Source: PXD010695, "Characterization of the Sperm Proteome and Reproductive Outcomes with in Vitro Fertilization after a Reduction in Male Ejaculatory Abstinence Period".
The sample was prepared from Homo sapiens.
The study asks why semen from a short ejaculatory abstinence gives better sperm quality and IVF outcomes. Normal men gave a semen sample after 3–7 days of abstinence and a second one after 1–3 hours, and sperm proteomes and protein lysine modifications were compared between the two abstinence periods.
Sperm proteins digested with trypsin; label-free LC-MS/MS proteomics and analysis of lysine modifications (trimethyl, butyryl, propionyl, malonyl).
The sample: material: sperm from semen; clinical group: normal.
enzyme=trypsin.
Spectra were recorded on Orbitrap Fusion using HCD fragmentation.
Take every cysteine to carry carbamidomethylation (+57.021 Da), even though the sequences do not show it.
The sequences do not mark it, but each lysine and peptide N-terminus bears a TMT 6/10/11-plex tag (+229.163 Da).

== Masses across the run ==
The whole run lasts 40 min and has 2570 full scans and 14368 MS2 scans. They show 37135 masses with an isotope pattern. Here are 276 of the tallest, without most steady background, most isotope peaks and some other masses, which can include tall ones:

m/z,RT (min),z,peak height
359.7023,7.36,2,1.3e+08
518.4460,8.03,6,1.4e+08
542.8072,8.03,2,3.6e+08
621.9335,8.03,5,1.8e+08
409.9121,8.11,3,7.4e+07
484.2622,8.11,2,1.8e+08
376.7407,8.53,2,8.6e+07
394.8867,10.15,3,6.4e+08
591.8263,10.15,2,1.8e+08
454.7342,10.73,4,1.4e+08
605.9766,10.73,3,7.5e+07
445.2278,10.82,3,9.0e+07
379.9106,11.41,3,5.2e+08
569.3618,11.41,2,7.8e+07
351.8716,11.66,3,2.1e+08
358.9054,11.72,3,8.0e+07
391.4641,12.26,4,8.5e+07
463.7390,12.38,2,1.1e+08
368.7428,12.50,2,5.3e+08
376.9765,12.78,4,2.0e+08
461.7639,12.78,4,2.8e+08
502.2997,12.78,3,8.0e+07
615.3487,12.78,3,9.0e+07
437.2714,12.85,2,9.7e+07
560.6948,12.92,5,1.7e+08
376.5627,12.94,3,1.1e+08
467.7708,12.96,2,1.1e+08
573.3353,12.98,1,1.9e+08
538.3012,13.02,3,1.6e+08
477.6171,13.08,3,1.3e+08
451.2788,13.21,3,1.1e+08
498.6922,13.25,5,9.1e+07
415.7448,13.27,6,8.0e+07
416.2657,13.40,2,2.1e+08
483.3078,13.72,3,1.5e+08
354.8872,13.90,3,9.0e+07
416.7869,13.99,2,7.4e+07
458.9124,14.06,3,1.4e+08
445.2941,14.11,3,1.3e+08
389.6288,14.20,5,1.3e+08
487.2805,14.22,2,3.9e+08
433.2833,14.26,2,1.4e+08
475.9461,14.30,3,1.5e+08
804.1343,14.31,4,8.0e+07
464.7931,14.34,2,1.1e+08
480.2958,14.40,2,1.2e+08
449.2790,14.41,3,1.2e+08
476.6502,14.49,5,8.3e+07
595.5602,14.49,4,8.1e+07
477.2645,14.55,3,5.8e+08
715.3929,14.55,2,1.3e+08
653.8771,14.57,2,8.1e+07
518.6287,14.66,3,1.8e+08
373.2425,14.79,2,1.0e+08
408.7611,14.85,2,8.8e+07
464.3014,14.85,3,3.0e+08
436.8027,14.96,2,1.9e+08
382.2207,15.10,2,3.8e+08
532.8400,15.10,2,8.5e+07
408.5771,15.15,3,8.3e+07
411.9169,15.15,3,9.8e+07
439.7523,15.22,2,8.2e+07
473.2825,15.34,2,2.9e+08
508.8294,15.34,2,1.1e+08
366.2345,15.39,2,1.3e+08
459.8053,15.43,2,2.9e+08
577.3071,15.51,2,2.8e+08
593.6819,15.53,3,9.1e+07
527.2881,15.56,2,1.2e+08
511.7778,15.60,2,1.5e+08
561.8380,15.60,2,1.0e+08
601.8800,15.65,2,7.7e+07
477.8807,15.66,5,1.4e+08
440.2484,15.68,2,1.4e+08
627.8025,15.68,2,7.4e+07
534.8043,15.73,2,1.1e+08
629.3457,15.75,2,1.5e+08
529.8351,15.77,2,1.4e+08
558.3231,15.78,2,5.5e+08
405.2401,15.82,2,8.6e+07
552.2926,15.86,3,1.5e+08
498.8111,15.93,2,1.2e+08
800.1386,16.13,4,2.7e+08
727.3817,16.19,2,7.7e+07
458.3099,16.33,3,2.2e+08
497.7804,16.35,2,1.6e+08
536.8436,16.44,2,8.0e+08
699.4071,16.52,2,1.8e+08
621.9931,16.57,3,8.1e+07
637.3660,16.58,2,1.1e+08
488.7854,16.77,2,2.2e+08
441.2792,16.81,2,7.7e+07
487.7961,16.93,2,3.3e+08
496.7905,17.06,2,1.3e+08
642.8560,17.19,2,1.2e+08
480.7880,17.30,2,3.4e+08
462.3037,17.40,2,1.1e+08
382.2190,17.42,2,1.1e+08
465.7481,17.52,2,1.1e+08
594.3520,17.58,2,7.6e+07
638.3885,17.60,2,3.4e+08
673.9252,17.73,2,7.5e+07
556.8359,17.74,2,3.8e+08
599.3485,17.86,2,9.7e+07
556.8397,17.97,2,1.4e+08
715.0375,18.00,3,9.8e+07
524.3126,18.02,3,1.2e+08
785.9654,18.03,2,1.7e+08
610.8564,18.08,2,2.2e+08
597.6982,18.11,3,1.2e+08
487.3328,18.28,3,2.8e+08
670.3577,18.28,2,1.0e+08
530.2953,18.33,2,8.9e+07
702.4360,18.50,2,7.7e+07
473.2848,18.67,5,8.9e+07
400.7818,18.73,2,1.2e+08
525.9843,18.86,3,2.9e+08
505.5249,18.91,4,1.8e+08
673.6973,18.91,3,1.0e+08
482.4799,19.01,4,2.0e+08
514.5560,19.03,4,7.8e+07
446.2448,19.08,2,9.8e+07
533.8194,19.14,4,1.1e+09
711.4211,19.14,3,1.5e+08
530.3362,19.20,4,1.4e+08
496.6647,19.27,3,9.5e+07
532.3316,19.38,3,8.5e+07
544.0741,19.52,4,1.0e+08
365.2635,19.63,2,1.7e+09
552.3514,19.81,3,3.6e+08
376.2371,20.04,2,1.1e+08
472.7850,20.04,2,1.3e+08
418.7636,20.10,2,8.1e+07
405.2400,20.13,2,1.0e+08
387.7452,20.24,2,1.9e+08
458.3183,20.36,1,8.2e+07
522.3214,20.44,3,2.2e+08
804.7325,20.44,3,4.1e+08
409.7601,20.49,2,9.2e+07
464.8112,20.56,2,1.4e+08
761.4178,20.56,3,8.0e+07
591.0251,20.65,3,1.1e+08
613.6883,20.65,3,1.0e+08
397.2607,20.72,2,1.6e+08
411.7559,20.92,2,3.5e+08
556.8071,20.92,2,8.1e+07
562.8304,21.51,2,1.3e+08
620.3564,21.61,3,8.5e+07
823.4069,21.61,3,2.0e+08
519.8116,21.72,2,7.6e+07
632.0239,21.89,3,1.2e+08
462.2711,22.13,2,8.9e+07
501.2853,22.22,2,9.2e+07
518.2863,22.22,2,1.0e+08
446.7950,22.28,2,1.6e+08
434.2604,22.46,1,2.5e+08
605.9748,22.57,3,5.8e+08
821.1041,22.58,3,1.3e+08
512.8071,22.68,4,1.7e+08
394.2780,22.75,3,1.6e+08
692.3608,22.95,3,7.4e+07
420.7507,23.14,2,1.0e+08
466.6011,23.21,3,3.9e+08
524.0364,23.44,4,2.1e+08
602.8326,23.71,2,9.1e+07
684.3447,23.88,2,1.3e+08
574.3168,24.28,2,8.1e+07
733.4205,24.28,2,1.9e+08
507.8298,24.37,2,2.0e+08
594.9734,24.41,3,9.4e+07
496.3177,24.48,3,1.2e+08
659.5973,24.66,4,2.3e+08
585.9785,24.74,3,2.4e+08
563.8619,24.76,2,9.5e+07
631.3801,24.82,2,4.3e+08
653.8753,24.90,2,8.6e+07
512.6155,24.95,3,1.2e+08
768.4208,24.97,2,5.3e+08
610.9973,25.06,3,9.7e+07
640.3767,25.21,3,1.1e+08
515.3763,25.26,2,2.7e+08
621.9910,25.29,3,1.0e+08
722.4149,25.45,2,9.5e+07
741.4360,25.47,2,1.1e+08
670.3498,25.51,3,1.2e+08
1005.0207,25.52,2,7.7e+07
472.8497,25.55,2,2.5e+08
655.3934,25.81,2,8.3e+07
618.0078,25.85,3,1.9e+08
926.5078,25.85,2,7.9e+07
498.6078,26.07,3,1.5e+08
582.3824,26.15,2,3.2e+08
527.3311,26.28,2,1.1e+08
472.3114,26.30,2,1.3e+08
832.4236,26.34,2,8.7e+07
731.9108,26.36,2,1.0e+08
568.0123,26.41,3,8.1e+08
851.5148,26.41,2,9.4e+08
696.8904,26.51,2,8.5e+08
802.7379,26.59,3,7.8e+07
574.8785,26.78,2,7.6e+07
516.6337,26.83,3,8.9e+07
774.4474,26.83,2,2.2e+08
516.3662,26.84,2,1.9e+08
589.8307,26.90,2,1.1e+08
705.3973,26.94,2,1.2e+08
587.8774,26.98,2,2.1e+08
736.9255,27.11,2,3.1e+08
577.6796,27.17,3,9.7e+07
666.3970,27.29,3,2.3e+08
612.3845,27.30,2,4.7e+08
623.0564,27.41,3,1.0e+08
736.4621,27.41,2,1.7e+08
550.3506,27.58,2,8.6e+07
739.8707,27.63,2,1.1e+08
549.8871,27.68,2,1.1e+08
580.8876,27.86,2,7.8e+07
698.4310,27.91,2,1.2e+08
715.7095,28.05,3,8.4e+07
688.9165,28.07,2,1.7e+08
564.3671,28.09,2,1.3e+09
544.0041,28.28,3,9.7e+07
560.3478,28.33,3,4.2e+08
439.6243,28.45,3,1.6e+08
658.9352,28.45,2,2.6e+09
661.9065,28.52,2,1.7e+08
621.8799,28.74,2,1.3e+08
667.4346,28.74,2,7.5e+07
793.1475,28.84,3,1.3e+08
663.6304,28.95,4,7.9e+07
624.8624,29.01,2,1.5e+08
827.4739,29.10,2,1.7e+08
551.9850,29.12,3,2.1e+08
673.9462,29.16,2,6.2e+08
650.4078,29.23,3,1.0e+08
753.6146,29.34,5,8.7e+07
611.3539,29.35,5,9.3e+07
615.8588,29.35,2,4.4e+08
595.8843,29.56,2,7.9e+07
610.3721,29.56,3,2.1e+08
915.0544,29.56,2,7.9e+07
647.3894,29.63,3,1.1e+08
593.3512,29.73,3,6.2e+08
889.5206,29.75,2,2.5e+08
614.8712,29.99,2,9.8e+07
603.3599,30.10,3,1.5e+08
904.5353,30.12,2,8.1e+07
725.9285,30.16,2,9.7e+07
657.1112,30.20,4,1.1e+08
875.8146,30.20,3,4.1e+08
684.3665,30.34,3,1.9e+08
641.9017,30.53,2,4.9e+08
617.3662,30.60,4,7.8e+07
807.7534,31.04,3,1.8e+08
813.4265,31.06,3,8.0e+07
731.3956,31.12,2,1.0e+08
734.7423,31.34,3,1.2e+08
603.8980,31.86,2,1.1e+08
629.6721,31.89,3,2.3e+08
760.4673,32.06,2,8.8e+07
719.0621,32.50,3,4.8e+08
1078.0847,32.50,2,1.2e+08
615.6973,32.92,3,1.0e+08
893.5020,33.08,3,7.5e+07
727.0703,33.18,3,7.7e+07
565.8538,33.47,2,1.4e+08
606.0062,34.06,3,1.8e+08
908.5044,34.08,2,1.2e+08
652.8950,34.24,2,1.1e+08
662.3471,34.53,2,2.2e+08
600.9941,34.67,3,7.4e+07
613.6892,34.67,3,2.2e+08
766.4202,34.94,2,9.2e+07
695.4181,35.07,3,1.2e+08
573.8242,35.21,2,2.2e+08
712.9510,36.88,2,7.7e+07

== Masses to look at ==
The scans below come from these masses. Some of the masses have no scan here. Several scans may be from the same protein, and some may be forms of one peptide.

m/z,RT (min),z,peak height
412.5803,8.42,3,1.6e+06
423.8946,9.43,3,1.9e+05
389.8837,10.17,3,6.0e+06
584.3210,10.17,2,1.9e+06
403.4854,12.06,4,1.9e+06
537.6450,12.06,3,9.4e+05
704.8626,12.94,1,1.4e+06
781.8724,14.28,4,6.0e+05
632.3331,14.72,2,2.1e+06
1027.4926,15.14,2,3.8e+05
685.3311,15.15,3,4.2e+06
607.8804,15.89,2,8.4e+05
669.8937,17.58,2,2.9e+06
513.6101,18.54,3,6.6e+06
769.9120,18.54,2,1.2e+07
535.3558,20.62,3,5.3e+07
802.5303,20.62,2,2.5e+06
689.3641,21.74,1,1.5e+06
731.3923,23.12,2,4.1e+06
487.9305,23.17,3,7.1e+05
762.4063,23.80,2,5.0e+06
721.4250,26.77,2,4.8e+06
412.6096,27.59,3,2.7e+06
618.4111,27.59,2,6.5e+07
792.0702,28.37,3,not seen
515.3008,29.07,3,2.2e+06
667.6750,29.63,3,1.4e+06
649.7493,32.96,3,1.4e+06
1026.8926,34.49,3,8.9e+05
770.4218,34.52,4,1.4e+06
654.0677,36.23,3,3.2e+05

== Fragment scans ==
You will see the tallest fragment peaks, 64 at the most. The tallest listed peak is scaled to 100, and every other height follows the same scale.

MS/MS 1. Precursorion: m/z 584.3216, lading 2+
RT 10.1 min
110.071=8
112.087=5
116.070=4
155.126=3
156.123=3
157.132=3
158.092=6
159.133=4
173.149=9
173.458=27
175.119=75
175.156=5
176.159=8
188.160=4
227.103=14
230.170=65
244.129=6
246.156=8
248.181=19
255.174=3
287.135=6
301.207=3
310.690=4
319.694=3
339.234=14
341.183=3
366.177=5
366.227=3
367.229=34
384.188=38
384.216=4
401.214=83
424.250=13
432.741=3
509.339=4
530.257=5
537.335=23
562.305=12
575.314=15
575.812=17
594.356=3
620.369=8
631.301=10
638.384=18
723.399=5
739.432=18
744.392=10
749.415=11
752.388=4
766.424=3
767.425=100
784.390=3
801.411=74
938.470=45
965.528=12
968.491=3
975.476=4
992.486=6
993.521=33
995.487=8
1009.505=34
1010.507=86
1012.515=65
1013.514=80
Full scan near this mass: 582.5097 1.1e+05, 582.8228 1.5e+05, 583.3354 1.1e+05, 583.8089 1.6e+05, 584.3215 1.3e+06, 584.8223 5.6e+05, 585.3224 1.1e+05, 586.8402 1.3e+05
Proposed peptide: HGLTEPER
Probability correct: 0.99
From: Brefeldin A-inhibited guanine nucleotide-exchange protein 2 (ARFGEF2, Q9Y6D5)
Fragment matches: 110.07 is H immonium | 112.09 is R-NH3 immonium | 158.09 is y1-NH3 | 175.12 is y1 | 227.10 is int(EP) | 230.17 is cleaved tag | 287.14 is y2-NH3 | 310.69 is b4-H2O 2+ | 319.69 is b4 2+ | 339.23 is a1 | 367.23 is b1 | 384.19 is y3-NH3 | 384.22 is b5 2+ | 401.21 is y3 | 424.25 is b2 | 432.74 is b6 2+ | 509.34 is a3 | 530.26 is y4 | 537.34 is b3 | 575.31 is p-H2O 2+ | 575.81 is p-NH3 2+ | 620.37 is b4-H2O | 631.30 is y5 | 638.38 is b4 | 739.43 is a5 | 744.39 is y6 | 749.42 is b5-H2O | 767.43 is b5 | 784.39 is y7-NH3 | 801.41 is y7 | 965.53 is a7 | 993.52 is b7

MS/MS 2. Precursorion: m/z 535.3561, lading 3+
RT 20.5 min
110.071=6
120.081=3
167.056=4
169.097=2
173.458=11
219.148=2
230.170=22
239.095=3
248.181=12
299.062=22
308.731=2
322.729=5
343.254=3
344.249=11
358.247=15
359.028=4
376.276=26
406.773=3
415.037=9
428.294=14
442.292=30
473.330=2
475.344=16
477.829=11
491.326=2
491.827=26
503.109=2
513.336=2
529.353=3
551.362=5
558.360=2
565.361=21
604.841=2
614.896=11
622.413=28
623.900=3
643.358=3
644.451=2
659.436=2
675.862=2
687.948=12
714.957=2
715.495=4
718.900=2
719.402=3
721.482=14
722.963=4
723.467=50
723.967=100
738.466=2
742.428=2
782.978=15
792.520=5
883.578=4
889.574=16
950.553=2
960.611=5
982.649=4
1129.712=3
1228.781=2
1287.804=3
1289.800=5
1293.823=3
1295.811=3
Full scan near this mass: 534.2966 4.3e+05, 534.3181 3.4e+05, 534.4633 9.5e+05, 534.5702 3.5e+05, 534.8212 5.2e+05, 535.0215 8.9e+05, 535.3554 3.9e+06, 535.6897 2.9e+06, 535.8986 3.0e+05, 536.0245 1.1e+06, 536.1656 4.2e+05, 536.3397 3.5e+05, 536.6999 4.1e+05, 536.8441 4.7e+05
Proposed peptide: GKAPAVFVK
Probability correct: 0.99
From: Lipoprotein lipase (LPL, P06858)
Fragment matches: 120.08 is F immonium | 169.10 is int(AP) | 230.17 is cleaved tag | 322.73 is b2 2+ | 358.25 is b3 2+ | 376.28 is y1 | 406.77 is b4 2+ | 442.29 is b5 2+ | 475.34 is y2 | 491.83 is b6 2+ | 529.35 is p-H2O 3+ | 565.36 is b7 2+ | 614.90 is b8 2+ | 622.41 is y3 | 644.45 is b2 | 659.44 is y8 2+ | 721.48 is y4 | 792.52 is y5 | 883.58 is b5 | 889.57 is y6 | 960.61 is y7 | 982.65 is b6 | 1129.71 is b7 | 1228.78 is b8

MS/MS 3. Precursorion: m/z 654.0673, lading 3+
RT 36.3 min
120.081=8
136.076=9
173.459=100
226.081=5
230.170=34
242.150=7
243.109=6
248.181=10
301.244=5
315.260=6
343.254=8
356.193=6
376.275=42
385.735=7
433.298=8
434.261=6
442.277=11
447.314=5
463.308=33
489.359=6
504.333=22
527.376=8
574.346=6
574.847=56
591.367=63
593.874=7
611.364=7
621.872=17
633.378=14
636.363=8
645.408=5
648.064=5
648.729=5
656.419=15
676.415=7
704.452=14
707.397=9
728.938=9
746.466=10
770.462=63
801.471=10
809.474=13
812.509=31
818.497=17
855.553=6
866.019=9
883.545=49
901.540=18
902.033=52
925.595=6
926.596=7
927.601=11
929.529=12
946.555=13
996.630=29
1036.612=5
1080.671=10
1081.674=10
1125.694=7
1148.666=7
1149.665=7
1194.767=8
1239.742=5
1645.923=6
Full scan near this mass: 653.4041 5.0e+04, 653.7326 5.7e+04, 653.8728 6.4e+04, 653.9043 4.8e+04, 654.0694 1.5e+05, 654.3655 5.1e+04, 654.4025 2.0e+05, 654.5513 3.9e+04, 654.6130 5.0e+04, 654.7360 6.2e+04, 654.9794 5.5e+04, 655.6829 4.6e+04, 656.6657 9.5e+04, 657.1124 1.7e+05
Proposed peptide: unidentified

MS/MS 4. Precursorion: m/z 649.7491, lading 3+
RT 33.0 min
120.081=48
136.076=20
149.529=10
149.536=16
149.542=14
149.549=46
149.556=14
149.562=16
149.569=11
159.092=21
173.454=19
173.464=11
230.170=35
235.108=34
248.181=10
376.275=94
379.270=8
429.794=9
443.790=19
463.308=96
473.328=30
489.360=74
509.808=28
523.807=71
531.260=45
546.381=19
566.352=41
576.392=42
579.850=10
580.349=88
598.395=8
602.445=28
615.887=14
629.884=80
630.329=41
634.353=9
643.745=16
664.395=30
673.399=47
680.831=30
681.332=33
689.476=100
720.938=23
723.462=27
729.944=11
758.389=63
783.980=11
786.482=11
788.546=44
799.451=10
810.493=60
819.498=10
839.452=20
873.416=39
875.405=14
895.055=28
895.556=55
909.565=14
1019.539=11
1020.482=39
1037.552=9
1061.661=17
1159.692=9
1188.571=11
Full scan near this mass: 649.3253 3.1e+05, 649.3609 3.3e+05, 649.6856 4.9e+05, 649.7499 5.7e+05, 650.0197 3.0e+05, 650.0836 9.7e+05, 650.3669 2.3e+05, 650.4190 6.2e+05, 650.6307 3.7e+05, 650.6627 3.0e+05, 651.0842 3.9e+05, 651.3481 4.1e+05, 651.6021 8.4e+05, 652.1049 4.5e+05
Proposed peptide: KGLECLVSILK
Probability correct: 0.99
From: Brefeldin A-inhibited guanine nucleotide-exchange protein 2 (ARFGEF2, Q9Y6D5) (or a close relative)
Fragment matches: 230.17 is cleaved tag | 376.28 is y1 | 379.27 is b3 2+ | 443.79 is b4 2+ | 489.36 is y2 | 523.81 is b5 2+ | 580.35 is b6 2+ | 602.45 is y3 | 629.88 is b7 2+ | 643.75 is p-H2O 3+ | 664.40 is b8-H2O 2+ | 673.40 is b8 2+ | 689.48 is y4 | 720.94 is b9-H2O 2+ | 729.94 is b9 2+ | 786.48 is b10 2+ | 788.55 is y5 | 1061.66 is y7 | 1159.69 is b6

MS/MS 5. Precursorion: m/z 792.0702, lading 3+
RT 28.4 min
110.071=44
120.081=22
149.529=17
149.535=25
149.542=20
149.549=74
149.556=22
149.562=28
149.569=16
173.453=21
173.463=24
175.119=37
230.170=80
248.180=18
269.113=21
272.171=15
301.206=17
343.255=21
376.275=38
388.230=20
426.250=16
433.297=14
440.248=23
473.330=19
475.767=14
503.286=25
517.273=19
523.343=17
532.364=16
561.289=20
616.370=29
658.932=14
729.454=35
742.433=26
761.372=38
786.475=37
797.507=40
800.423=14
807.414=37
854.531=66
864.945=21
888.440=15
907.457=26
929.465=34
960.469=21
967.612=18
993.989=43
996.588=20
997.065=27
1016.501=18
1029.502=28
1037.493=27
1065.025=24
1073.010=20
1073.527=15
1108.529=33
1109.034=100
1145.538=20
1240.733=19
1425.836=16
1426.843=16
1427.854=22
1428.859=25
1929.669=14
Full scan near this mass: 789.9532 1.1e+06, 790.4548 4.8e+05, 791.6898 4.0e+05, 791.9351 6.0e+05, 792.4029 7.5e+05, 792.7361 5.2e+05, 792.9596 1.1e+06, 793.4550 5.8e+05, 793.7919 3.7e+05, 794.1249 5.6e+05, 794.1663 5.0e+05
Proposed peptide: AMEAEAAGLREQLEEEAAAR
Probability correct: 0.99
From: Myosin-14 (MYH14, Q7Z406)
Fragment matches: 175.12 is y1 | 230.17 is cleaved tag | 301.21 is b1 | 388.23 is y4 | 517.27 is y5 | 561.29 is b3 | 761.37 is b5 | 800.42 is b13 2+ | 807.41 is y15 2+ | 864.95 is b14 2+ | 888.44 is y8 | 907.46 is y17 2+ | 929.47 is b15 2+ | 960.47 is b8 | 993.99 is b16 2+ | 1016.50 is y9 | 1029.50 is b17 2+ | 1037.49 is y19 2+ | 1065.03 is b18 2+ | 1145.54 is y10

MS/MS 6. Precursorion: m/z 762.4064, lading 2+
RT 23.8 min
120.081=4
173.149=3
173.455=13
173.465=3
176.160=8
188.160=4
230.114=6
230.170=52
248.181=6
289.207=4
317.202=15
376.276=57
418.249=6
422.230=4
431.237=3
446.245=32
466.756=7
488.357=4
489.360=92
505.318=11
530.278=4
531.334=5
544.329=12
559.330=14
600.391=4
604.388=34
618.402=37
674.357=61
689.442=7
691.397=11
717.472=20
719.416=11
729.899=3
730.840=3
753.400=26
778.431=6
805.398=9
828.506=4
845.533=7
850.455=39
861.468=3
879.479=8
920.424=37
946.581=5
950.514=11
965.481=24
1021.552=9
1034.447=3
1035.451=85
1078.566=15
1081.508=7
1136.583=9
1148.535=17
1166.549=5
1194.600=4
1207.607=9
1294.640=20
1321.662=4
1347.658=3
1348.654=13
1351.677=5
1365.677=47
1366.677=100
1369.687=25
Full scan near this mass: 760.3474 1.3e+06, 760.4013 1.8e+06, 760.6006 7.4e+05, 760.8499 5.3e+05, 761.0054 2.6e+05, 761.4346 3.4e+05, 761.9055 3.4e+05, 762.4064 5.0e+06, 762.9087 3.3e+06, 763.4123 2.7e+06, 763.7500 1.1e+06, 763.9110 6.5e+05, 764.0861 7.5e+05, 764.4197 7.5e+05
Proposed peptide: SEIDMN[Deamidated]DIK
Probability correct: 0.99
From: Annexin A1 (ANXA1, P04083)
Fragment matches: 230.17 is cleaved tag | 289.21 is a1 | 317.20 is b1 | 376.28 is y1 | 418.25 is a2 | 446.25 is b2 | 489.36 is y2 | 531.33 is a3 | 559.33 is b3 | 604.39 is y3 | 674.36 is b4 | 719.42 is y4 | 753.40 is p-H2O 2+ | 805.40 is b5 | 850.46 is y5 | 920.42 is b6 | 965.48 is y6 | 1035.45 is b7 | 1078.57 is y7 | 1148.54 is b8 | 1207.61 is y8

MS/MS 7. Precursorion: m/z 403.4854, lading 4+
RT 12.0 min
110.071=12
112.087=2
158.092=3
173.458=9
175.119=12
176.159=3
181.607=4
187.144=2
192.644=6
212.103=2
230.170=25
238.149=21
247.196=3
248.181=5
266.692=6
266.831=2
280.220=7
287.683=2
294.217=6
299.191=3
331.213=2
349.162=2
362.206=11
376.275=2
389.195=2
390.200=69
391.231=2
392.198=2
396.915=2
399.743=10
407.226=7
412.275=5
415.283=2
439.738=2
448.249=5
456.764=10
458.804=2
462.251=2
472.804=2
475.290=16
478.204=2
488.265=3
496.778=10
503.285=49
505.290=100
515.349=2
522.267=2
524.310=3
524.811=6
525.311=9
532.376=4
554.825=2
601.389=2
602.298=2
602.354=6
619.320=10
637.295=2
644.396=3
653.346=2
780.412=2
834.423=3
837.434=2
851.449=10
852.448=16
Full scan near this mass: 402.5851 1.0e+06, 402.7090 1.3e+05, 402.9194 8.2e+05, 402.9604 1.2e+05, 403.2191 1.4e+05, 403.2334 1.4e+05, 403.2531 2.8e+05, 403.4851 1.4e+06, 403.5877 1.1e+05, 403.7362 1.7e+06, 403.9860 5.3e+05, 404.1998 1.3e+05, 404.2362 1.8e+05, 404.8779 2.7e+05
Proposed peptide: CIVPNHEKR
Probability correct: 0.99
From: Myosin-14 (MYH14, Q7Z406)
Fragment matches: 110.07 is H immonium | 112.09 is R-NH3 immonium | 158.09 is y1-NH3 | 175.12 is y1 | 212.10 is int(PN) | 230.17 is cleaved tag | 266.69 is y2 2+ | 266.83 is y4 3+ | 331.21 is y3 2+ | 349.16 is int(PNH) | 362.21 is a1 | 390.20 is b1 | 391.23 is y4-NH3 2+ | 399.74 is y4 2+ | 448.25 is y5-NH3 2+ | 456.76 is y5 2+ | 475.29 is a2 | 478.20 is int(PNHE) | 496.78 is y6-NH3 2+ | 503.29 is b2 | 505.29 is y6 2+ | 515.35 is y2-NH3 | 532.38 is y2 | 554.83 is y7 2+ | 602.35 is b3 | 644.40 is y3-NH3

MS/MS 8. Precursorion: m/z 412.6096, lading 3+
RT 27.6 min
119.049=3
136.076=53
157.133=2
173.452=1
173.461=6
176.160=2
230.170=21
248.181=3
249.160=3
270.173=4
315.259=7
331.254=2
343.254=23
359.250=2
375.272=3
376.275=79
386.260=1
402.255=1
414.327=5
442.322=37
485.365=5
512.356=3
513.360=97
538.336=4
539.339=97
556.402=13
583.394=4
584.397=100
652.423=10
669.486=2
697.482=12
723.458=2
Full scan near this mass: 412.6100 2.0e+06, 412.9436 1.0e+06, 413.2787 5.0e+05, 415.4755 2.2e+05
Proposed peptide: LVAALYK
Probability correct: 0.99
From: Lipoprotein lipase (LPL, P06858)
Fragment matches: 136.08 is Y immonium | 230.17 is cleaved tag | 270.17 is y2 2+ | 315.26 is a1 | 343.25 is b1 | 359.25 is y1-NH3 | 376.28 is y1 | 414.33 is a2 | 442.32 is b2 | 485.37 is a3 | 513.36 is b3 | 539.34 is y2 | 556.40 is a4 | 584.40 is b4 | 652.42 is y3 | 669.49 is a5 | 697.48 is b5 | 723.46 is y4

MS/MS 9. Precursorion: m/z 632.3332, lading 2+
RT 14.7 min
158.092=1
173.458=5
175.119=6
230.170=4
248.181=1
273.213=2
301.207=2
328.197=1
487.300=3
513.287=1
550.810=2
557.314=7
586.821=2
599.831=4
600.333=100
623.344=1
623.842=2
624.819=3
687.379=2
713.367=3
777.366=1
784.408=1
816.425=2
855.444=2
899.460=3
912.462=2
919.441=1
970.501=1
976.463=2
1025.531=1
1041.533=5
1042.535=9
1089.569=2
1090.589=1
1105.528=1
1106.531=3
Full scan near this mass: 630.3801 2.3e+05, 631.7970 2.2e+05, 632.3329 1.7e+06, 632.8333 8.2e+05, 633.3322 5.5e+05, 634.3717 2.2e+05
Proposed peptide: AM[Oxidation]EAEAAGLR
Probability correct: 0.90
From: Myosin-14 (MYH14, Q7Z406)
Fragment matches: 158.09 is y1-NH3 | 175.12 is y1 | 230.17 is cleaved tag | 273.21 is a1 | 301.21 is b1 | 328.20 is y3-NH3 | 487.30 is y5 | 513.29 is b3-CH4SO | 600.33 is p-CH4SO 2+ | 687.38 is y7 | 713.37 is b5-CH4SO | 777.37 is b5 | 784.41 is b6-CH4SO | 816.43 is y8 | 855.44 is b7-CH4SO | 899.46 is y9-CH4SO | 912.46 is b8-CH4SO | 919.44 is b7 | 976.46 is b8

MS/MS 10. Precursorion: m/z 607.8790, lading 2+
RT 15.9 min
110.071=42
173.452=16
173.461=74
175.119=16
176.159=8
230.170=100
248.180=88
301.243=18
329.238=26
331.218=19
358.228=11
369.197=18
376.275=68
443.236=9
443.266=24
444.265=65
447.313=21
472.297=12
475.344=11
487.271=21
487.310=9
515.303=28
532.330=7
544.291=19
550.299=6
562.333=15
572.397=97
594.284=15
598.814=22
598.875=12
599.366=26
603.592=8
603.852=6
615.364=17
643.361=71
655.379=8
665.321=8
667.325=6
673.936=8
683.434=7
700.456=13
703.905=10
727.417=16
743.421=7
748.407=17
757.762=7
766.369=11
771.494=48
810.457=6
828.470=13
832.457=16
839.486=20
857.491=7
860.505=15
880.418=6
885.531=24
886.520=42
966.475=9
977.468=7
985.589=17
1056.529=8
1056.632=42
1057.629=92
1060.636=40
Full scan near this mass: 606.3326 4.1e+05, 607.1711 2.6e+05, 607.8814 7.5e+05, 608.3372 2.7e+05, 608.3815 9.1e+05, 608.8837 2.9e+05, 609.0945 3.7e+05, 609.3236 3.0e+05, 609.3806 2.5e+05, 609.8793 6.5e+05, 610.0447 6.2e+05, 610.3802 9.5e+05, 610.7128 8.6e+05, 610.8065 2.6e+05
Proposed peptide: VDAQPVK
Probability correct: 0.99
From: Deoxyhypusine synthase (DHPS, P49366)
Fragment matches: 230.17 is cleaved tag | 301.24 is a1 | 329.24 is b1 | 376.28 is y1 | 444.27 is b2 | 475.34 is y2 | 487.31 is a3 | 515.30 is b3 | 572.40 is y3 | 598.88 is p-H2O 2+ | 599.37 is p-NH3 2+ | 615.36 is a4 | 643.36 is b4 | 683.43 is y4-NH3 | 700.46 is y4 | 771.49 is y5 | 839.49 is b6 | 886.52 is y6

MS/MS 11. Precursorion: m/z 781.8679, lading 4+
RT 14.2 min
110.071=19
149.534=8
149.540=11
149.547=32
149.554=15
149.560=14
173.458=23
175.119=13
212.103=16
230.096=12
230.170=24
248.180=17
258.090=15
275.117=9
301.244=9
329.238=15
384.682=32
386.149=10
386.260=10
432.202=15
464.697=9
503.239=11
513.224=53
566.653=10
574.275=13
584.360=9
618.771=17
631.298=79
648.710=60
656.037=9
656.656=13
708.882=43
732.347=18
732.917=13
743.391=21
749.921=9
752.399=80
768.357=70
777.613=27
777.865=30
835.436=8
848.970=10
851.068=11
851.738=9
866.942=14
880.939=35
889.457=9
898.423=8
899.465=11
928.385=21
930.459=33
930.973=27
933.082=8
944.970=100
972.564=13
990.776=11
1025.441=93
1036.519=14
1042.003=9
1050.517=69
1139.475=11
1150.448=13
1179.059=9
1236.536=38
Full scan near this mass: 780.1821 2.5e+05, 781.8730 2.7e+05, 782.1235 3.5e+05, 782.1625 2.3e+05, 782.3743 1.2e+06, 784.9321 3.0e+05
Proposed peptide: VGPTCADEKSPCQPNPCHGAAPCR
Probability correct: 0.99
From: Agrin (AGRN, O00468)
Fragment matches: 110.07 is H immonium | 175.12 is y1 | 212.10 is int(PN) | 230.10 is int(PC-CO) | 230.17 is cleaved tag | 258.09 is int(PC) | 301.24 is a1 | 329.24 is b1 | 384.68 is y7 2+ | 386.15 is int(PCQ) | 386.26 is b2 | 432.20 is y3 | 464.70 is y8 2+ | 503.24 is y4 | 513.22 is y9 2+ | 574.28 is y5 | 584.36 is b4 | 618.77 is y11 2+ | 631.30 is y6 | 708.88 is b9 2+ | 732.35 is y17 3+ | 743.39 is b10-H2O 2+ | 752.40 is b10 2+ | 768.36 is y7 | 777.61 is p-NH3 4+ | 777.87 is p-NH3 4+ M+1 | 851.07 is b19 3+ | 880.94 is b12 2+ | 898.42 is b21 3+ | 928.39 is y8 | 930.46 is b7 | 944.97 is b13 2+ | 1025.44 is y9 | 1042.00 is b15-NH3 2+ | 1050.52 is b15 2+ | 1139.48 is y10 | 1179.06 is b17 2+ | 1236.54 is y11

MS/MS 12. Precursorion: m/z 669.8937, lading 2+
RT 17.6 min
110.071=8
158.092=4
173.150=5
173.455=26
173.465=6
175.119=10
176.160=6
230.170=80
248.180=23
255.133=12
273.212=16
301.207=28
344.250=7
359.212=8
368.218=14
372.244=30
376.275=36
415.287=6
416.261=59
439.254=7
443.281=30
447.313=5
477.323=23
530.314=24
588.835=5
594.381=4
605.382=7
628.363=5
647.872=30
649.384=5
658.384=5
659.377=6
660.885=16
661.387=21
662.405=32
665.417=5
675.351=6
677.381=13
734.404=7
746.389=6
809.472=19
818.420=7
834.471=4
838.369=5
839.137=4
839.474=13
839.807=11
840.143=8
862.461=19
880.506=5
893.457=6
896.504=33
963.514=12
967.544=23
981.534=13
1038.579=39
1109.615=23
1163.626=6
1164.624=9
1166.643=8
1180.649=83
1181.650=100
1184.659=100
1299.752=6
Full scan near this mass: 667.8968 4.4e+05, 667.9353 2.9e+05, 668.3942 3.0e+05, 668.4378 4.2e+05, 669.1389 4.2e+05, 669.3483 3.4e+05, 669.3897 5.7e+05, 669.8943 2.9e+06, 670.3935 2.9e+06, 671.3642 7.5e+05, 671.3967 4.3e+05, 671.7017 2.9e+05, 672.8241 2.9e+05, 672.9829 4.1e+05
Proposed peptide: AAAYAFAIRR
Probability correct: 0.30
From: Taurine up-regulated 1 protein (TUG1, A0A6I8PU40), if the peptide is right
Fragment matches: 158.09 is y1-NH3 | 175.12 is y1 | 230.17 is cleaved tag | 273.21 is a1 | 301.21 is b1 | 344.25 is a2 | 372.24 is b2 | 415.29 is a3 | 443.28 is b3 | 649.38 is a5 | 659.38 is b5-H2O | 660.89 is p-H2O 2+ | 661.39 is p-NH3 2+ | 662.41 is y5 | 677.38 is b5 | 896.50 is y7 | 967.54 is y8 | 1038.58 is y9

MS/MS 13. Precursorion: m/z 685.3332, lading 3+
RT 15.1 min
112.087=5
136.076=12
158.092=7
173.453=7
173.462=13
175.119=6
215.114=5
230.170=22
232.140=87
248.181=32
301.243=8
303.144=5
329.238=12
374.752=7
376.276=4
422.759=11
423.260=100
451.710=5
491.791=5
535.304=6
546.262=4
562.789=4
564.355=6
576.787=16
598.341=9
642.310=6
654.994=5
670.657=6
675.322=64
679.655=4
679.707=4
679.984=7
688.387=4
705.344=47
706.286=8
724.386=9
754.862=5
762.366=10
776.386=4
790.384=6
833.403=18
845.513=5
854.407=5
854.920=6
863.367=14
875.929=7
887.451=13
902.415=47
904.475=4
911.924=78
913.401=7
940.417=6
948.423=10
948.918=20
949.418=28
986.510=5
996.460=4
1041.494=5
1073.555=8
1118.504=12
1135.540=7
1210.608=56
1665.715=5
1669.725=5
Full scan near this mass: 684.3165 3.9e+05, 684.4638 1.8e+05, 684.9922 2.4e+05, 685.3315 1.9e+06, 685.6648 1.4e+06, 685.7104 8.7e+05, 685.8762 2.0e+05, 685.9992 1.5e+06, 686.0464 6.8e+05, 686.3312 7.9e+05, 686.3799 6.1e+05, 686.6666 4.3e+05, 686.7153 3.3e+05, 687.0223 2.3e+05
Proposed peptide: VTCDGAYRPVCAQDGR
Probability correct: 0.99
From: Agrin (AGRN, O00468)
Fragment matches: 112.09 is R-NH3 immonium | 136.08 is Y immonium | 158.09 is y1-NH3 | 175.12 is y1 | 215.11 is y2-NH3 | 230.17 is cleaved tag | 232.14 is y2 | 301.24 is a1 | 329.24 is b1 | 451.71 is y8 2+ | 546.26 is y5 | 576.79 is b8 2+ | 675.32 is y12 2+ | 679.66 is p-NH3 3+ | 679.98 is p-NH3 3+ M+1 | 705.34 is b4 | 706.29 is y6 | 754.86 is b11 2+ | 762.37 is b5 | 790.38 is b12 2+ | 833.40 is b6 | 854.41 is b13 2+ | 863.37 is y15 2+ | 902.42 is y8 | 911.92 is b14 2+ | 996.46 is b7 | 1041.49 is y9-NH3 | 1135.54 is b8-NH3

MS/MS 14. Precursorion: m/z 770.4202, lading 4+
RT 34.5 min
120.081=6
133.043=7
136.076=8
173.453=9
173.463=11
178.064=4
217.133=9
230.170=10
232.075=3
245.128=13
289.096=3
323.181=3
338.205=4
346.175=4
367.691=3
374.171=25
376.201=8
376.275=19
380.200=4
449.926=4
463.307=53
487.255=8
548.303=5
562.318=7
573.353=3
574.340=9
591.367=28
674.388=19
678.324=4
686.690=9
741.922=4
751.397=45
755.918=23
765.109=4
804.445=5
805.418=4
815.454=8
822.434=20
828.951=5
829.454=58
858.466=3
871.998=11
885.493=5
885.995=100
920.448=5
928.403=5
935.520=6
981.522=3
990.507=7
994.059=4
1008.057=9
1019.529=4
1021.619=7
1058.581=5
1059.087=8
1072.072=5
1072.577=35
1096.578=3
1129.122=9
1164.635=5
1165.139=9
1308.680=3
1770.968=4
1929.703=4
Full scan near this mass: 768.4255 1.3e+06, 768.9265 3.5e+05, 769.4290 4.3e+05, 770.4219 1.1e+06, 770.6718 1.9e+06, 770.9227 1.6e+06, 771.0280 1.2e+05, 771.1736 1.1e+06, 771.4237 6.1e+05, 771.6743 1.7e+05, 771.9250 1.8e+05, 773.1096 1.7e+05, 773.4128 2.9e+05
Proposed peptide: ANFIEADKYFLPFELACQSK
Probability correct: 0.99
From: Brefeldin A-inhibited guanine nucleotide-exchange protein 2 (ARFGEF2, Q9Y6D5)
Fragment matches: 120.08 is F immonium | 133.04 is C(cam) immonium | 136.08 is Y immonium | 217.13 is int(PF-CO) | 230.17 is cleaved tag | 232.08 is int(AC) | 245.13 is int(PF) | 289.10 is int(CQ) | 367.69 is y4-NH3 2+ | 374.17 is int(PFE) | 376.20 is y4 2+ | 376.28 is y1 | 463.31 is y2 | 487.26 is int(LPFE) | 562.32 is b3 | 573.35 is y3-H2O | 574.34 is y3-NH3 | 591.37 is y3 | 674.39 is b8 2+ | 751.40 is y4 | 755.92 is b9 2+ | 804.45 is b5 | 822.43 is y5 | 829.45 is b10 2+ | 886.00 is b11 2+ | 935.52 is y6 | 990.51 is b7 | 1008.06 is b13 2+ | 1072.58 is b14 2+ | 1129.12 is b15 2+ | 1164.64 is b16 2+ | 1165.14 is b16 2+ M+1 | 1308.68 is y9 | 1770.97 is b11

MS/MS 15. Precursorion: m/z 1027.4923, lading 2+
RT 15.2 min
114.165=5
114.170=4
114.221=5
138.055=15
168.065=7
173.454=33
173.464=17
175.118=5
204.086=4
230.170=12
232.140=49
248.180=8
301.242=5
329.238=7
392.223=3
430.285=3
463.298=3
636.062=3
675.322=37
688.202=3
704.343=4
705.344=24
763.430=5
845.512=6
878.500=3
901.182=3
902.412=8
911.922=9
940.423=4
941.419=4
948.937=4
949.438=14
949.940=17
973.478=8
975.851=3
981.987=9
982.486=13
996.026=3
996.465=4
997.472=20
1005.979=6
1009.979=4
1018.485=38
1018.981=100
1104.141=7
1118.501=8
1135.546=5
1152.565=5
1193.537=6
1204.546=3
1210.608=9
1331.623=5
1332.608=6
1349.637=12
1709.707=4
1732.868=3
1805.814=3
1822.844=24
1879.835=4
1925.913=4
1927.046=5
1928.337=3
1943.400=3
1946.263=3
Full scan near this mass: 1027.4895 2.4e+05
The same neutral mass as scan 13, at another charge and at about the same time. Shared peaks include that scan's b1, b4, b7, b14 2+, y1, y2, y8 and y12 2+.
Proposed peptide: VTCDGAYRPVCAQDGR
Probability correct: 0.90
From: Agrin (AGRN, O00468)
Fragment matches: 175.12 is y1 | 230.17 is cleaved tag | 232.14 is y2 | 301.24 is a1 | 329.24 is b1 | 430.29 is b2 | 675.32 is y12 2+ | 705.34 is b4 | 902.41 is y8 | 911.92 is b14 2+ | 996.47 is b7 | 1018.49 is p-H2O 2+ | 1018.98 is p-NH3 2+ | 1135.55 is b8-NH3 | 1152.57 is b8 | 1204.55 is y10-NH3 | 1331.62 is y12-H2O | 1332.61 is y12-NH3 | 1349.64 is y12 | 1805.81 is b14-NH3 | 1822.84 is b14

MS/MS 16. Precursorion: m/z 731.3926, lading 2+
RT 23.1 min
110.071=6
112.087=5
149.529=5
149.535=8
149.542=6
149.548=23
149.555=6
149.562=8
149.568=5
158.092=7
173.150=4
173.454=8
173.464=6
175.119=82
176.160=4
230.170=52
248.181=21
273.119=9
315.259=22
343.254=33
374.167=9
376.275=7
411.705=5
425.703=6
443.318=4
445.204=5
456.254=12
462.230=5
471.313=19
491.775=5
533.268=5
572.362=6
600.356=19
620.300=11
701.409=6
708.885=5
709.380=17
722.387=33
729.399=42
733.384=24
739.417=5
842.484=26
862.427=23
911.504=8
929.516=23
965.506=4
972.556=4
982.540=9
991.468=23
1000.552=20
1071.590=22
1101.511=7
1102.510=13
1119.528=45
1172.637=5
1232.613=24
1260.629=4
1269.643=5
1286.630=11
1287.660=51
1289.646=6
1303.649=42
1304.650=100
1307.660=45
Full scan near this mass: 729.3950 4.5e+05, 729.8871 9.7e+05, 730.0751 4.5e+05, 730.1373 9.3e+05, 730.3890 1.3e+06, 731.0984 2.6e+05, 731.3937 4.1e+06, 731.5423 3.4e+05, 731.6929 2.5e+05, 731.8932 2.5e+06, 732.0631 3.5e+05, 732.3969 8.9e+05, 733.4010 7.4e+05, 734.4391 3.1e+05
Proposed peptide: LQEELSAATDR
Probability correct: 0.99
From: RUN and FYVE domain-containing protein 1 (RUFY1, Q96T51)
Fragment matches: 112.09 is R-NH3 immonium | 158.09 is y1-NH3 | 175.12 is y1 | 230.17 is cleaved tag | 273.12 is y2-NH3 | 315.26 is a1 | 343.25 is b1 | 374.17 is y3-NH3 | 443.32 is a2 | 445.20 is y4-NH3 | 462.23 is y4 | 471.31 is b2 | 533.27 is y5 | 572.36 is a3 | 600.36 is b3 | 620.30 is y6 | 701.41 is a4 | 722.39 is p-H2O 2+ | 729.40 is b4 | 733.38 is y7 | 842.48 is b5 | 862.43 is y8 | 911.50 is b6-H2O | 929.52 is b6 | 972.56 is a7 | 982.54 is b7-H2O | 991.47 is y9 | 1000.55 is b7 | 1071.59 is b8 | 1101.51 is y10-H2O | 1102.51 is y10-NH3 | 1119.53 is y10 | 1172.64 is b9 | 1269.64 is b10-H2O | 1287.66 is b10

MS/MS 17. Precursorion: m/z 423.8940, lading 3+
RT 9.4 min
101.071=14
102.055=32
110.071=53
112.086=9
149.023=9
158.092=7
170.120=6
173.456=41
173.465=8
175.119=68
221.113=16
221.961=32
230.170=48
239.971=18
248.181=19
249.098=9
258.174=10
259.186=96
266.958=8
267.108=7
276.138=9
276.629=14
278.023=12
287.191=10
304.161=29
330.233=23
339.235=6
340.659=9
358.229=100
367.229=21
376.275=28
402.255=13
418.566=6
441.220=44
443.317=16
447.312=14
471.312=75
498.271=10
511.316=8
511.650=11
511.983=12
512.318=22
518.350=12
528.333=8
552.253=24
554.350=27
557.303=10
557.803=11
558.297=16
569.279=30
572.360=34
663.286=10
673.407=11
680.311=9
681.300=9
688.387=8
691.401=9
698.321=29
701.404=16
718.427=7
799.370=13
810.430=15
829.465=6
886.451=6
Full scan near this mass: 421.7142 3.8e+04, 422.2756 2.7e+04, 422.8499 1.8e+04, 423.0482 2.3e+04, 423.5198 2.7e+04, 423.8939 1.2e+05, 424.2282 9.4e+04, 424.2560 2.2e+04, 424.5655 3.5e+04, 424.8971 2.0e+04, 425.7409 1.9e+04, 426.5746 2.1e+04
Proposed peptide: GALTEQHER
Probability correct: 0.90
From: Protein bicaudal D homolog 1 (BICD1, Q96G01)
Fragment matches: 101.07 is Q immonium | 102.06 is E immonium | 110.07 is H immonium | 112.09 is R-NH3 immonium | 158.09 is y1-NH3 | 175.12 is y1 | 221.11 is y3 2+ | 230.17 is cleaved tag | 249.10 is int(HE-H2O) | 267.11 is int(HE) | 276.14 is y4-H2O 2+ | 276.63 is y4-NH3 2+ | 287.19 is b1 | 304.16 is y2 | 330.23 is a2 | 340.66 is y5-H2O 2+ | 358.23 is b2 | 441.22 is y3 | 443.32 is a3 | 471.31 is b3 | 552.25 is y4-NH3 | 554.35 is b4-H2O | 569.28 is y4 | 572.36 is b4 | 673.41 is a5 | 680.31 is y5-H2O | 681.30 is y5-NH3 | 698.32 is y5 | 701.40 is b5 | 799.37 is y6 | 829.47 is b6

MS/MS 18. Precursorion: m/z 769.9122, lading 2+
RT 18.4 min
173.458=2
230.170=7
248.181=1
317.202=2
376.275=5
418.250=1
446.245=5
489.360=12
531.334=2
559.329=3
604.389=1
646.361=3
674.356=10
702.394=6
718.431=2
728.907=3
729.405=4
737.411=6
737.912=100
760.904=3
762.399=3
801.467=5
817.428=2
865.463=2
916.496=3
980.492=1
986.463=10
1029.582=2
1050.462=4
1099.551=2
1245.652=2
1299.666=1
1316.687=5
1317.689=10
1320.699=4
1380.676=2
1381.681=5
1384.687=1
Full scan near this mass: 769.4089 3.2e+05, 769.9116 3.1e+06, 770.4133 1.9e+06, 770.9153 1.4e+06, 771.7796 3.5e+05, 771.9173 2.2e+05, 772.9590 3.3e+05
Against scan 6, the neutral mass is about 15.01 Da heavier. The peaks in common include that scan's b1, b2, b3, b4, y1, y2 and y3. Shifted by that mass: that scan's b7 to 1050.46, y5 to 865.46, y6 to 980.49.
Proposed peptide: SEIDM[Oxidation]NDIK
Probability correct: 0.99
From: Annexin A1 (ANXA1, P04083)
Fragment matches: 230.17 is cleaved tag | 317.20 is b1 | 376.28 is y1 | 418.25 is a2 | 446.25 is b2 | 489.36 is y2 | 531.33 is a3 | 559.33 is b3 | 604.39 is y3 | 646.36 is a4 | 674.36 is b4 | 718.43 is y4 | 737.91 is p-CH4SO 2+ | 760.90 is p-H2O 2+ | 801.47 is y5-CH4SO | 865.46 is y5 | 916.50 is y6-CH4SO | 980.49 is y6 | 986.46 is b7-CH4SO | 1029.58 is y7-CH4SO | 1050.46 is b7 | 1099.55 is b8-CH4SO

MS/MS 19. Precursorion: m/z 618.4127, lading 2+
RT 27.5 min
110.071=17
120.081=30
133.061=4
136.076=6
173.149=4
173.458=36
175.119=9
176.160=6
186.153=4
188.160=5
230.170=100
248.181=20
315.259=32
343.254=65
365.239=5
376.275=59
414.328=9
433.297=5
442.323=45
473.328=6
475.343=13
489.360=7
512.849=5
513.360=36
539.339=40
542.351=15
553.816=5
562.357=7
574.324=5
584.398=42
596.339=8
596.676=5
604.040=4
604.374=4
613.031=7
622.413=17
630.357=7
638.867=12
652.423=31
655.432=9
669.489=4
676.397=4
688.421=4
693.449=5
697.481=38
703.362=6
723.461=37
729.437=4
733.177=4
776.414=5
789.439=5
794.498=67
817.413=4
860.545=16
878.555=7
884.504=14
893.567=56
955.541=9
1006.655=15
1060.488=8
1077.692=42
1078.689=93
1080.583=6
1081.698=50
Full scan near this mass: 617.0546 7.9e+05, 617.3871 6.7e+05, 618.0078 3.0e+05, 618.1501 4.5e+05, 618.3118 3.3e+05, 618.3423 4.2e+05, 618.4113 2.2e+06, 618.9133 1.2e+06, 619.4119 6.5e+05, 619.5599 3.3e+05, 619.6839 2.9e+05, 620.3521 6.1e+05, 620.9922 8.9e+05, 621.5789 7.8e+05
Same neutral mass as scan 8, in a different charge state and at about the same time. The peaks in common include that scan's b2, b3, b4, b5, y1, y2, y3 and y4.
Proposed peptide: LVAALYK
Probability correct: 0.99
From: Lipoprotein lipase (LPL, P06858)
Fragment matches: 136.08 is Y immonium | 230.17 is cleaved tag | 315.26 is a1 | 343.25 is b1 | 376.28 is y1 | 414.33 is a2 | 442.32 is b2 | 513.36 is b3 | 539.34 is y2 | 584.40 is b4 | 652.42 is y3 | 669.49 is a5 | 697.48 is b5 | 723.46 is y4 | 794.50 is y5 | 860.55 is b6 | 893.57 is y6

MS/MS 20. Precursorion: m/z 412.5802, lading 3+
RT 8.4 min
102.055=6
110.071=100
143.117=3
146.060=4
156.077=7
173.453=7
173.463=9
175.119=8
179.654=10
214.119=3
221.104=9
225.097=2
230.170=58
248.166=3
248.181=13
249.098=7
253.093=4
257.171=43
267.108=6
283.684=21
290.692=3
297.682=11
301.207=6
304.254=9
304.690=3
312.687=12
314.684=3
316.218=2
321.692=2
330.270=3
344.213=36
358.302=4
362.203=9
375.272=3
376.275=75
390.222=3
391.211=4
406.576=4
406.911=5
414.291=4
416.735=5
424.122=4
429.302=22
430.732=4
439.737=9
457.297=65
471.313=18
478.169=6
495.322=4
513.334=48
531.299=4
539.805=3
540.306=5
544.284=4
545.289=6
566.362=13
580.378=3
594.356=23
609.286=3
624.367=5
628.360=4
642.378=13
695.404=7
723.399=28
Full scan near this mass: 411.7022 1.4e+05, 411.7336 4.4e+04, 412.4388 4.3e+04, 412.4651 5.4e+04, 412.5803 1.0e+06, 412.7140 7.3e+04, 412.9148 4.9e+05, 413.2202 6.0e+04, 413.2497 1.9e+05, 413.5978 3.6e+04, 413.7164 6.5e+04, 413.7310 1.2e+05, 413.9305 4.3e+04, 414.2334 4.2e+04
Proposed peptide: AIGHDHK
Probability correct: 0.99
From: Transcobalamin-2 (TCN2, P20062)
Fragment matches: 110.07 is H immonium | 225.10 is int(HD-CO) | 230.17 is cleaved tag | 253.09 is int(HD) | 257.17 is y2 2+ | 301.21 is b1 | 304.69 is b4 2+ | 314.68 is y3 2+ | 362.20 is b5 2+ | 376.28 is y1 | 406.58 is p-H2O 3+ | 406.91 is p-H2O 3+ M+1 | 414.29 is b2 | 430.73 is b6 2+ | 471.31 is b3 | 495.32 is y2-H2O | 513.33 is y2 | 628.36 is y3 | 695.40 is a5 | 723.40 is b5

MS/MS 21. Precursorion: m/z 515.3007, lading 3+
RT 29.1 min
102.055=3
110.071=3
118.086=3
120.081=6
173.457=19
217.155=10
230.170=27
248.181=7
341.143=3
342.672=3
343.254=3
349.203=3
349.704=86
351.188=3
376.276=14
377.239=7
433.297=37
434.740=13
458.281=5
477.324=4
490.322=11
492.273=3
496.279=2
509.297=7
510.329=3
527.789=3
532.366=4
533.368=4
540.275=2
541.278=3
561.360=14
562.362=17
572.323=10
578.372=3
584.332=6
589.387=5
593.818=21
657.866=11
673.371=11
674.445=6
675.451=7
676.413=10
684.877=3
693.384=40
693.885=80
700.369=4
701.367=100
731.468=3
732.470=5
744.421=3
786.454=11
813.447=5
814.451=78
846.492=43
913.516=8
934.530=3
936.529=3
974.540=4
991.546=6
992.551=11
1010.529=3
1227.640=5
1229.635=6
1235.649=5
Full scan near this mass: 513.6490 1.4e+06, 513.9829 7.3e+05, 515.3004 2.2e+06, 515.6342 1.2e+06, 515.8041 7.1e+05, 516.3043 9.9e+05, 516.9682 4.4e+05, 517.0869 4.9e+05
Proposed peptide: FLALGDSGVGK + a sodium ion in place of a proton (+21.982 Da) (site open)
Probability correct: 0.90
From: Ras-related protein Rab-27A (RAB27A, P51159)
Fragment matches: 120.08 is F immonium | 217.16 is y2 2+ | 230.17 is cleaved tag | 376.28 is y1 | 377.24 is b1 | 433.30 is y2 | 490.32 is b2 | 492.27 is y8 2+ | 509.30 is p-H2O 3+ | 527.79 is y9 2+ | 532.37 is y3 | 533.37 is a3 | 561.36 is b3 | 584.33 is y10 2+ | 589.39 is y4 | 674.45 is b4 | 676.41 is y5 | 731.47 is b5

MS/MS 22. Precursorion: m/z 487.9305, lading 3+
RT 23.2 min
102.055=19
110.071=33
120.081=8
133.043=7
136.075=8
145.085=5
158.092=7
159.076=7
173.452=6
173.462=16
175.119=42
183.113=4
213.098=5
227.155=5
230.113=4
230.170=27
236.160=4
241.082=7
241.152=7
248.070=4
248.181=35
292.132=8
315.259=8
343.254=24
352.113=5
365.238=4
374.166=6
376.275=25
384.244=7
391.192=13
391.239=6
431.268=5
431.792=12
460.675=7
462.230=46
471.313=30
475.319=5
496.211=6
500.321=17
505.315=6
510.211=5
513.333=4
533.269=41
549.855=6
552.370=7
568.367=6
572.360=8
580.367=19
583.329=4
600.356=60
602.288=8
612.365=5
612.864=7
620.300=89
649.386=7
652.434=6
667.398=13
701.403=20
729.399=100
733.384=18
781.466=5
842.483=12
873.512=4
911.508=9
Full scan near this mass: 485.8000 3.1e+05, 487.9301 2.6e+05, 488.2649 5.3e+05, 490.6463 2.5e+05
The same neutral mass as scan 16, in a different charge state and at about the same time. Recurring here: scan 16's b3, b4, b5, y1, y4, y5, y6 and y7.
Proposed peptide: LQEELSAATDR
Probability correct: 0.99
From: RUN and FYVE domain-containing protein 1 (RUFY1, Q96T51)
Fragment matches: 102.06 is E immonium | 158.09 is y1-NH3 | 159.08 is int(SA) | 175.12 is y1 | 230.11 is int(SAA) | 230.17 is cleaved tag | 315.26 is a1 | 343.25 is b1 | 374.17 is y3-NH3 | 391.19 is y3 | 462.23 is y4 | 471.31 is b2 | 533.27 is y5 | 572.36 is a3 | 583.33 is b3-NH3 | 600.36 is b3 | 602.29 is y6-H2O | 620.30 is y6 | 701.40 is a4 | 729.40 is b4 | 733.38 is y7 | 842.48 is b5 | 911.51 is b6-H2O

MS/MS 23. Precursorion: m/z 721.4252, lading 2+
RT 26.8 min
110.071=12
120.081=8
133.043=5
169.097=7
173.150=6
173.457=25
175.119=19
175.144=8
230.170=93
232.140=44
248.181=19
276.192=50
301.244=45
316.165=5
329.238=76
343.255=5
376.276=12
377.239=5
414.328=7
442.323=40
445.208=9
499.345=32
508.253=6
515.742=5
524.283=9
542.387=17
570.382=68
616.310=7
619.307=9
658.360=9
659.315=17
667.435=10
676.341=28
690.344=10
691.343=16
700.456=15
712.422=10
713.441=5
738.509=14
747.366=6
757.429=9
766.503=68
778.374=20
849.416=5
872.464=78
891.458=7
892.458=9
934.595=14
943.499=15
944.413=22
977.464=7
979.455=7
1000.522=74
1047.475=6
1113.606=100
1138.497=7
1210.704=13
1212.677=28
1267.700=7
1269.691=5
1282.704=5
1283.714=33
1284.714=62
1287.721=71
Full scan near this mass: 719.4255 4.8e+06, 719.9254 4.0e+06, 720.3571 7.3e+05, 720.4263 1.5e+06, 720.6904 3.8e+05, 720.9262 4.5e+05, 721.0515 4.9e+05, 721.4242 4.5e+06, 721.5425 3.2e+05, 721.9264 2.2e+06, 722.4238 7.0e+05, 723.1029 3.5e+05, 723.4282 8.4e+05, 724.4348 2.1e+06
Proposed peptide: VLGAPVPAFEGR
Probability correct: 0.99
From: Agrin (AGRN, O00468)
Fragment matches: 120.08 is F immonium | 169.10 is int(AP) | 175.12 is y1 | 230.17 is cleaved tag | 232.14 is y2 | 301.24 is a1 | 316.17 is int(PAF) | 329.24 is b1 | 414.33 is a2 | 442.32 is b2 | 445.21 is int(PAFE) | 499.35 is b3 | 508.25 is y4 | 542.39 is a4 | 570.38 is b4 | 659.32 is y6-NH3 | 667.44 is b5 | 676.34 is y6 | 712.42 is p-H2O 2+ | 738.51 is a6 | 766.50 is b6 | 872.46 is y8 | 934.60 is b8 | 943.50 is y9 | 1000.52 is y10 | 1113.61 is y11 | 1210.70 is b10

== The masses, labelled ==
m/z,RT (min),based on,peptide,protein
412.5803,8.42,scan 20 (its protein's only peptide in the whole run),AIGHDHK,TCN2 (rests on one peptide)
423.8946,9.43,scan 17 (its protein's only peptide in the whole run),GALTEQHER,BICD1 (rests on one peptide)
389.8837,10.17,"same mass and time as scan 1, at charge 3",HGLTEPER,ARFGEF2
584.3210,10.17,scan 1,HGLTEPER,ARFGEF2
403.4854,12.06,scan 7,CIVPNHEKR,MYH14
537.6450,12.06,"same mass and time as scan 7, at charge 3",CIVPNHEKR,MYH14
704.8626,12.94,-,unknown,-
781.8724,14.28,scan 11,VGPTCADEKSPCQPNPCHGAAPCR,AGRN
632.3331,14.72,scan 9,AM[Oxidation]EAEAAGLR,MYH14
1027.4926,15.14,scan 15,VTCDGAYRPVCAQDGR,AGRN
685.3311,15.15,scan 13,VTCDGAYRPVCAQDGR,AGRN
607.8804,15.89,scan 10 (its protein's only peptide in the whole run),VDAQPVK,DHPS (rests on one peptide)
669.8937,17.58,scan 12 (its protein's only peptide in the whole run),AAAYAFAIRR (only a guess),"TUG1, if the peptide is right (rests on one peptide)"
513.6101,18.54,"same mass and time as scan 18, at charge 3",SEIDM[Oxidation]NDIK,ANXA1
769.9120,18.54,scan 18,SEIDM[Oxidation]NDIK,ANXA1
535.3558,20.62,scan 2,GKAPAVFVK,LPL
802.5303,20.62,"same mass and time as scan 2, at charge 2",GKAPAVFVK,LPL
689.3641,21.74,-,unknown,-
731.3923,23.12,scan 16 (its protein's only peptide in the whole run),LQEELSAATDR,RUFY1 (rests on one peptide)
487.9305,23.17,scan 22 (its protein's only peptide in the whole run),LQEELSAATDR,RUFY1 (rests on one peptide)
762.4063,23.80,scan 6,SEIDMN[Deamidated]DIK,ANXA1
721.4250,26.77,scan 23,VLGAPVPAFEGR,AGRN
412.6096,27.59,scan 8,LVAALYK,LPL
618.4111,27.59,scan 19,LVAALYK,LPL
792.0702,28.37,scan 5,AMEAEAAGLREQLEEEAAAR,MYH14
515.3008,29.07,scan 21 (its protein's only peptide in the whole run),"FLALGDSGVGK plus a sodium ion in place of a proton (+21.982 Da), site not determined",RAB27A (rests on one peptide)
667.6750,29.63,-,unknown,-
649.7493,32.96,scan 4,KGLECLVSILK,ARFGEF2 (or a close relative)
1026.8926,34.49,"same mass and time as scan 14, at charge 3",ANFIEADKYFLPFELACQSK,ARFGEF2
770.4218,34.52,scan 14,ANFIEADKYFLPFELACQSK,ARFGEF2
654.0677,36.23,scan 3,unknown,-

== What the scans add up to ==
- Scans 1, 4 and 14: 3 peptides of Brefeldin A-inhibited guanine nucleotide-exchange protein 2 (ARFGEF2, Q9Y6D5). These scans cover residues 60-79, 308-315 and 562-572 of its 1785 residues. 1 of the peptides could also come from a close relative.
- Scans 2, 8 and 19: 2 peptides of Lipoprotein lipase (LPL, P06858). These scans cover residues 95-101 and 456-464 of its 475 residues.
- Scans 5, 7 and 9: 3 peptides of Myosin-14 (MYH14, Q7Z406). These scans cover residues 695-703 and 1357-1376 of its 1995 residues.
- Scans 11, 13, 15 and 23: 3 peptides of Agrin (AGRN, O00468). These scans cover residues 419-434, 1369-1380 and 1581-1604 of its 2068 residues.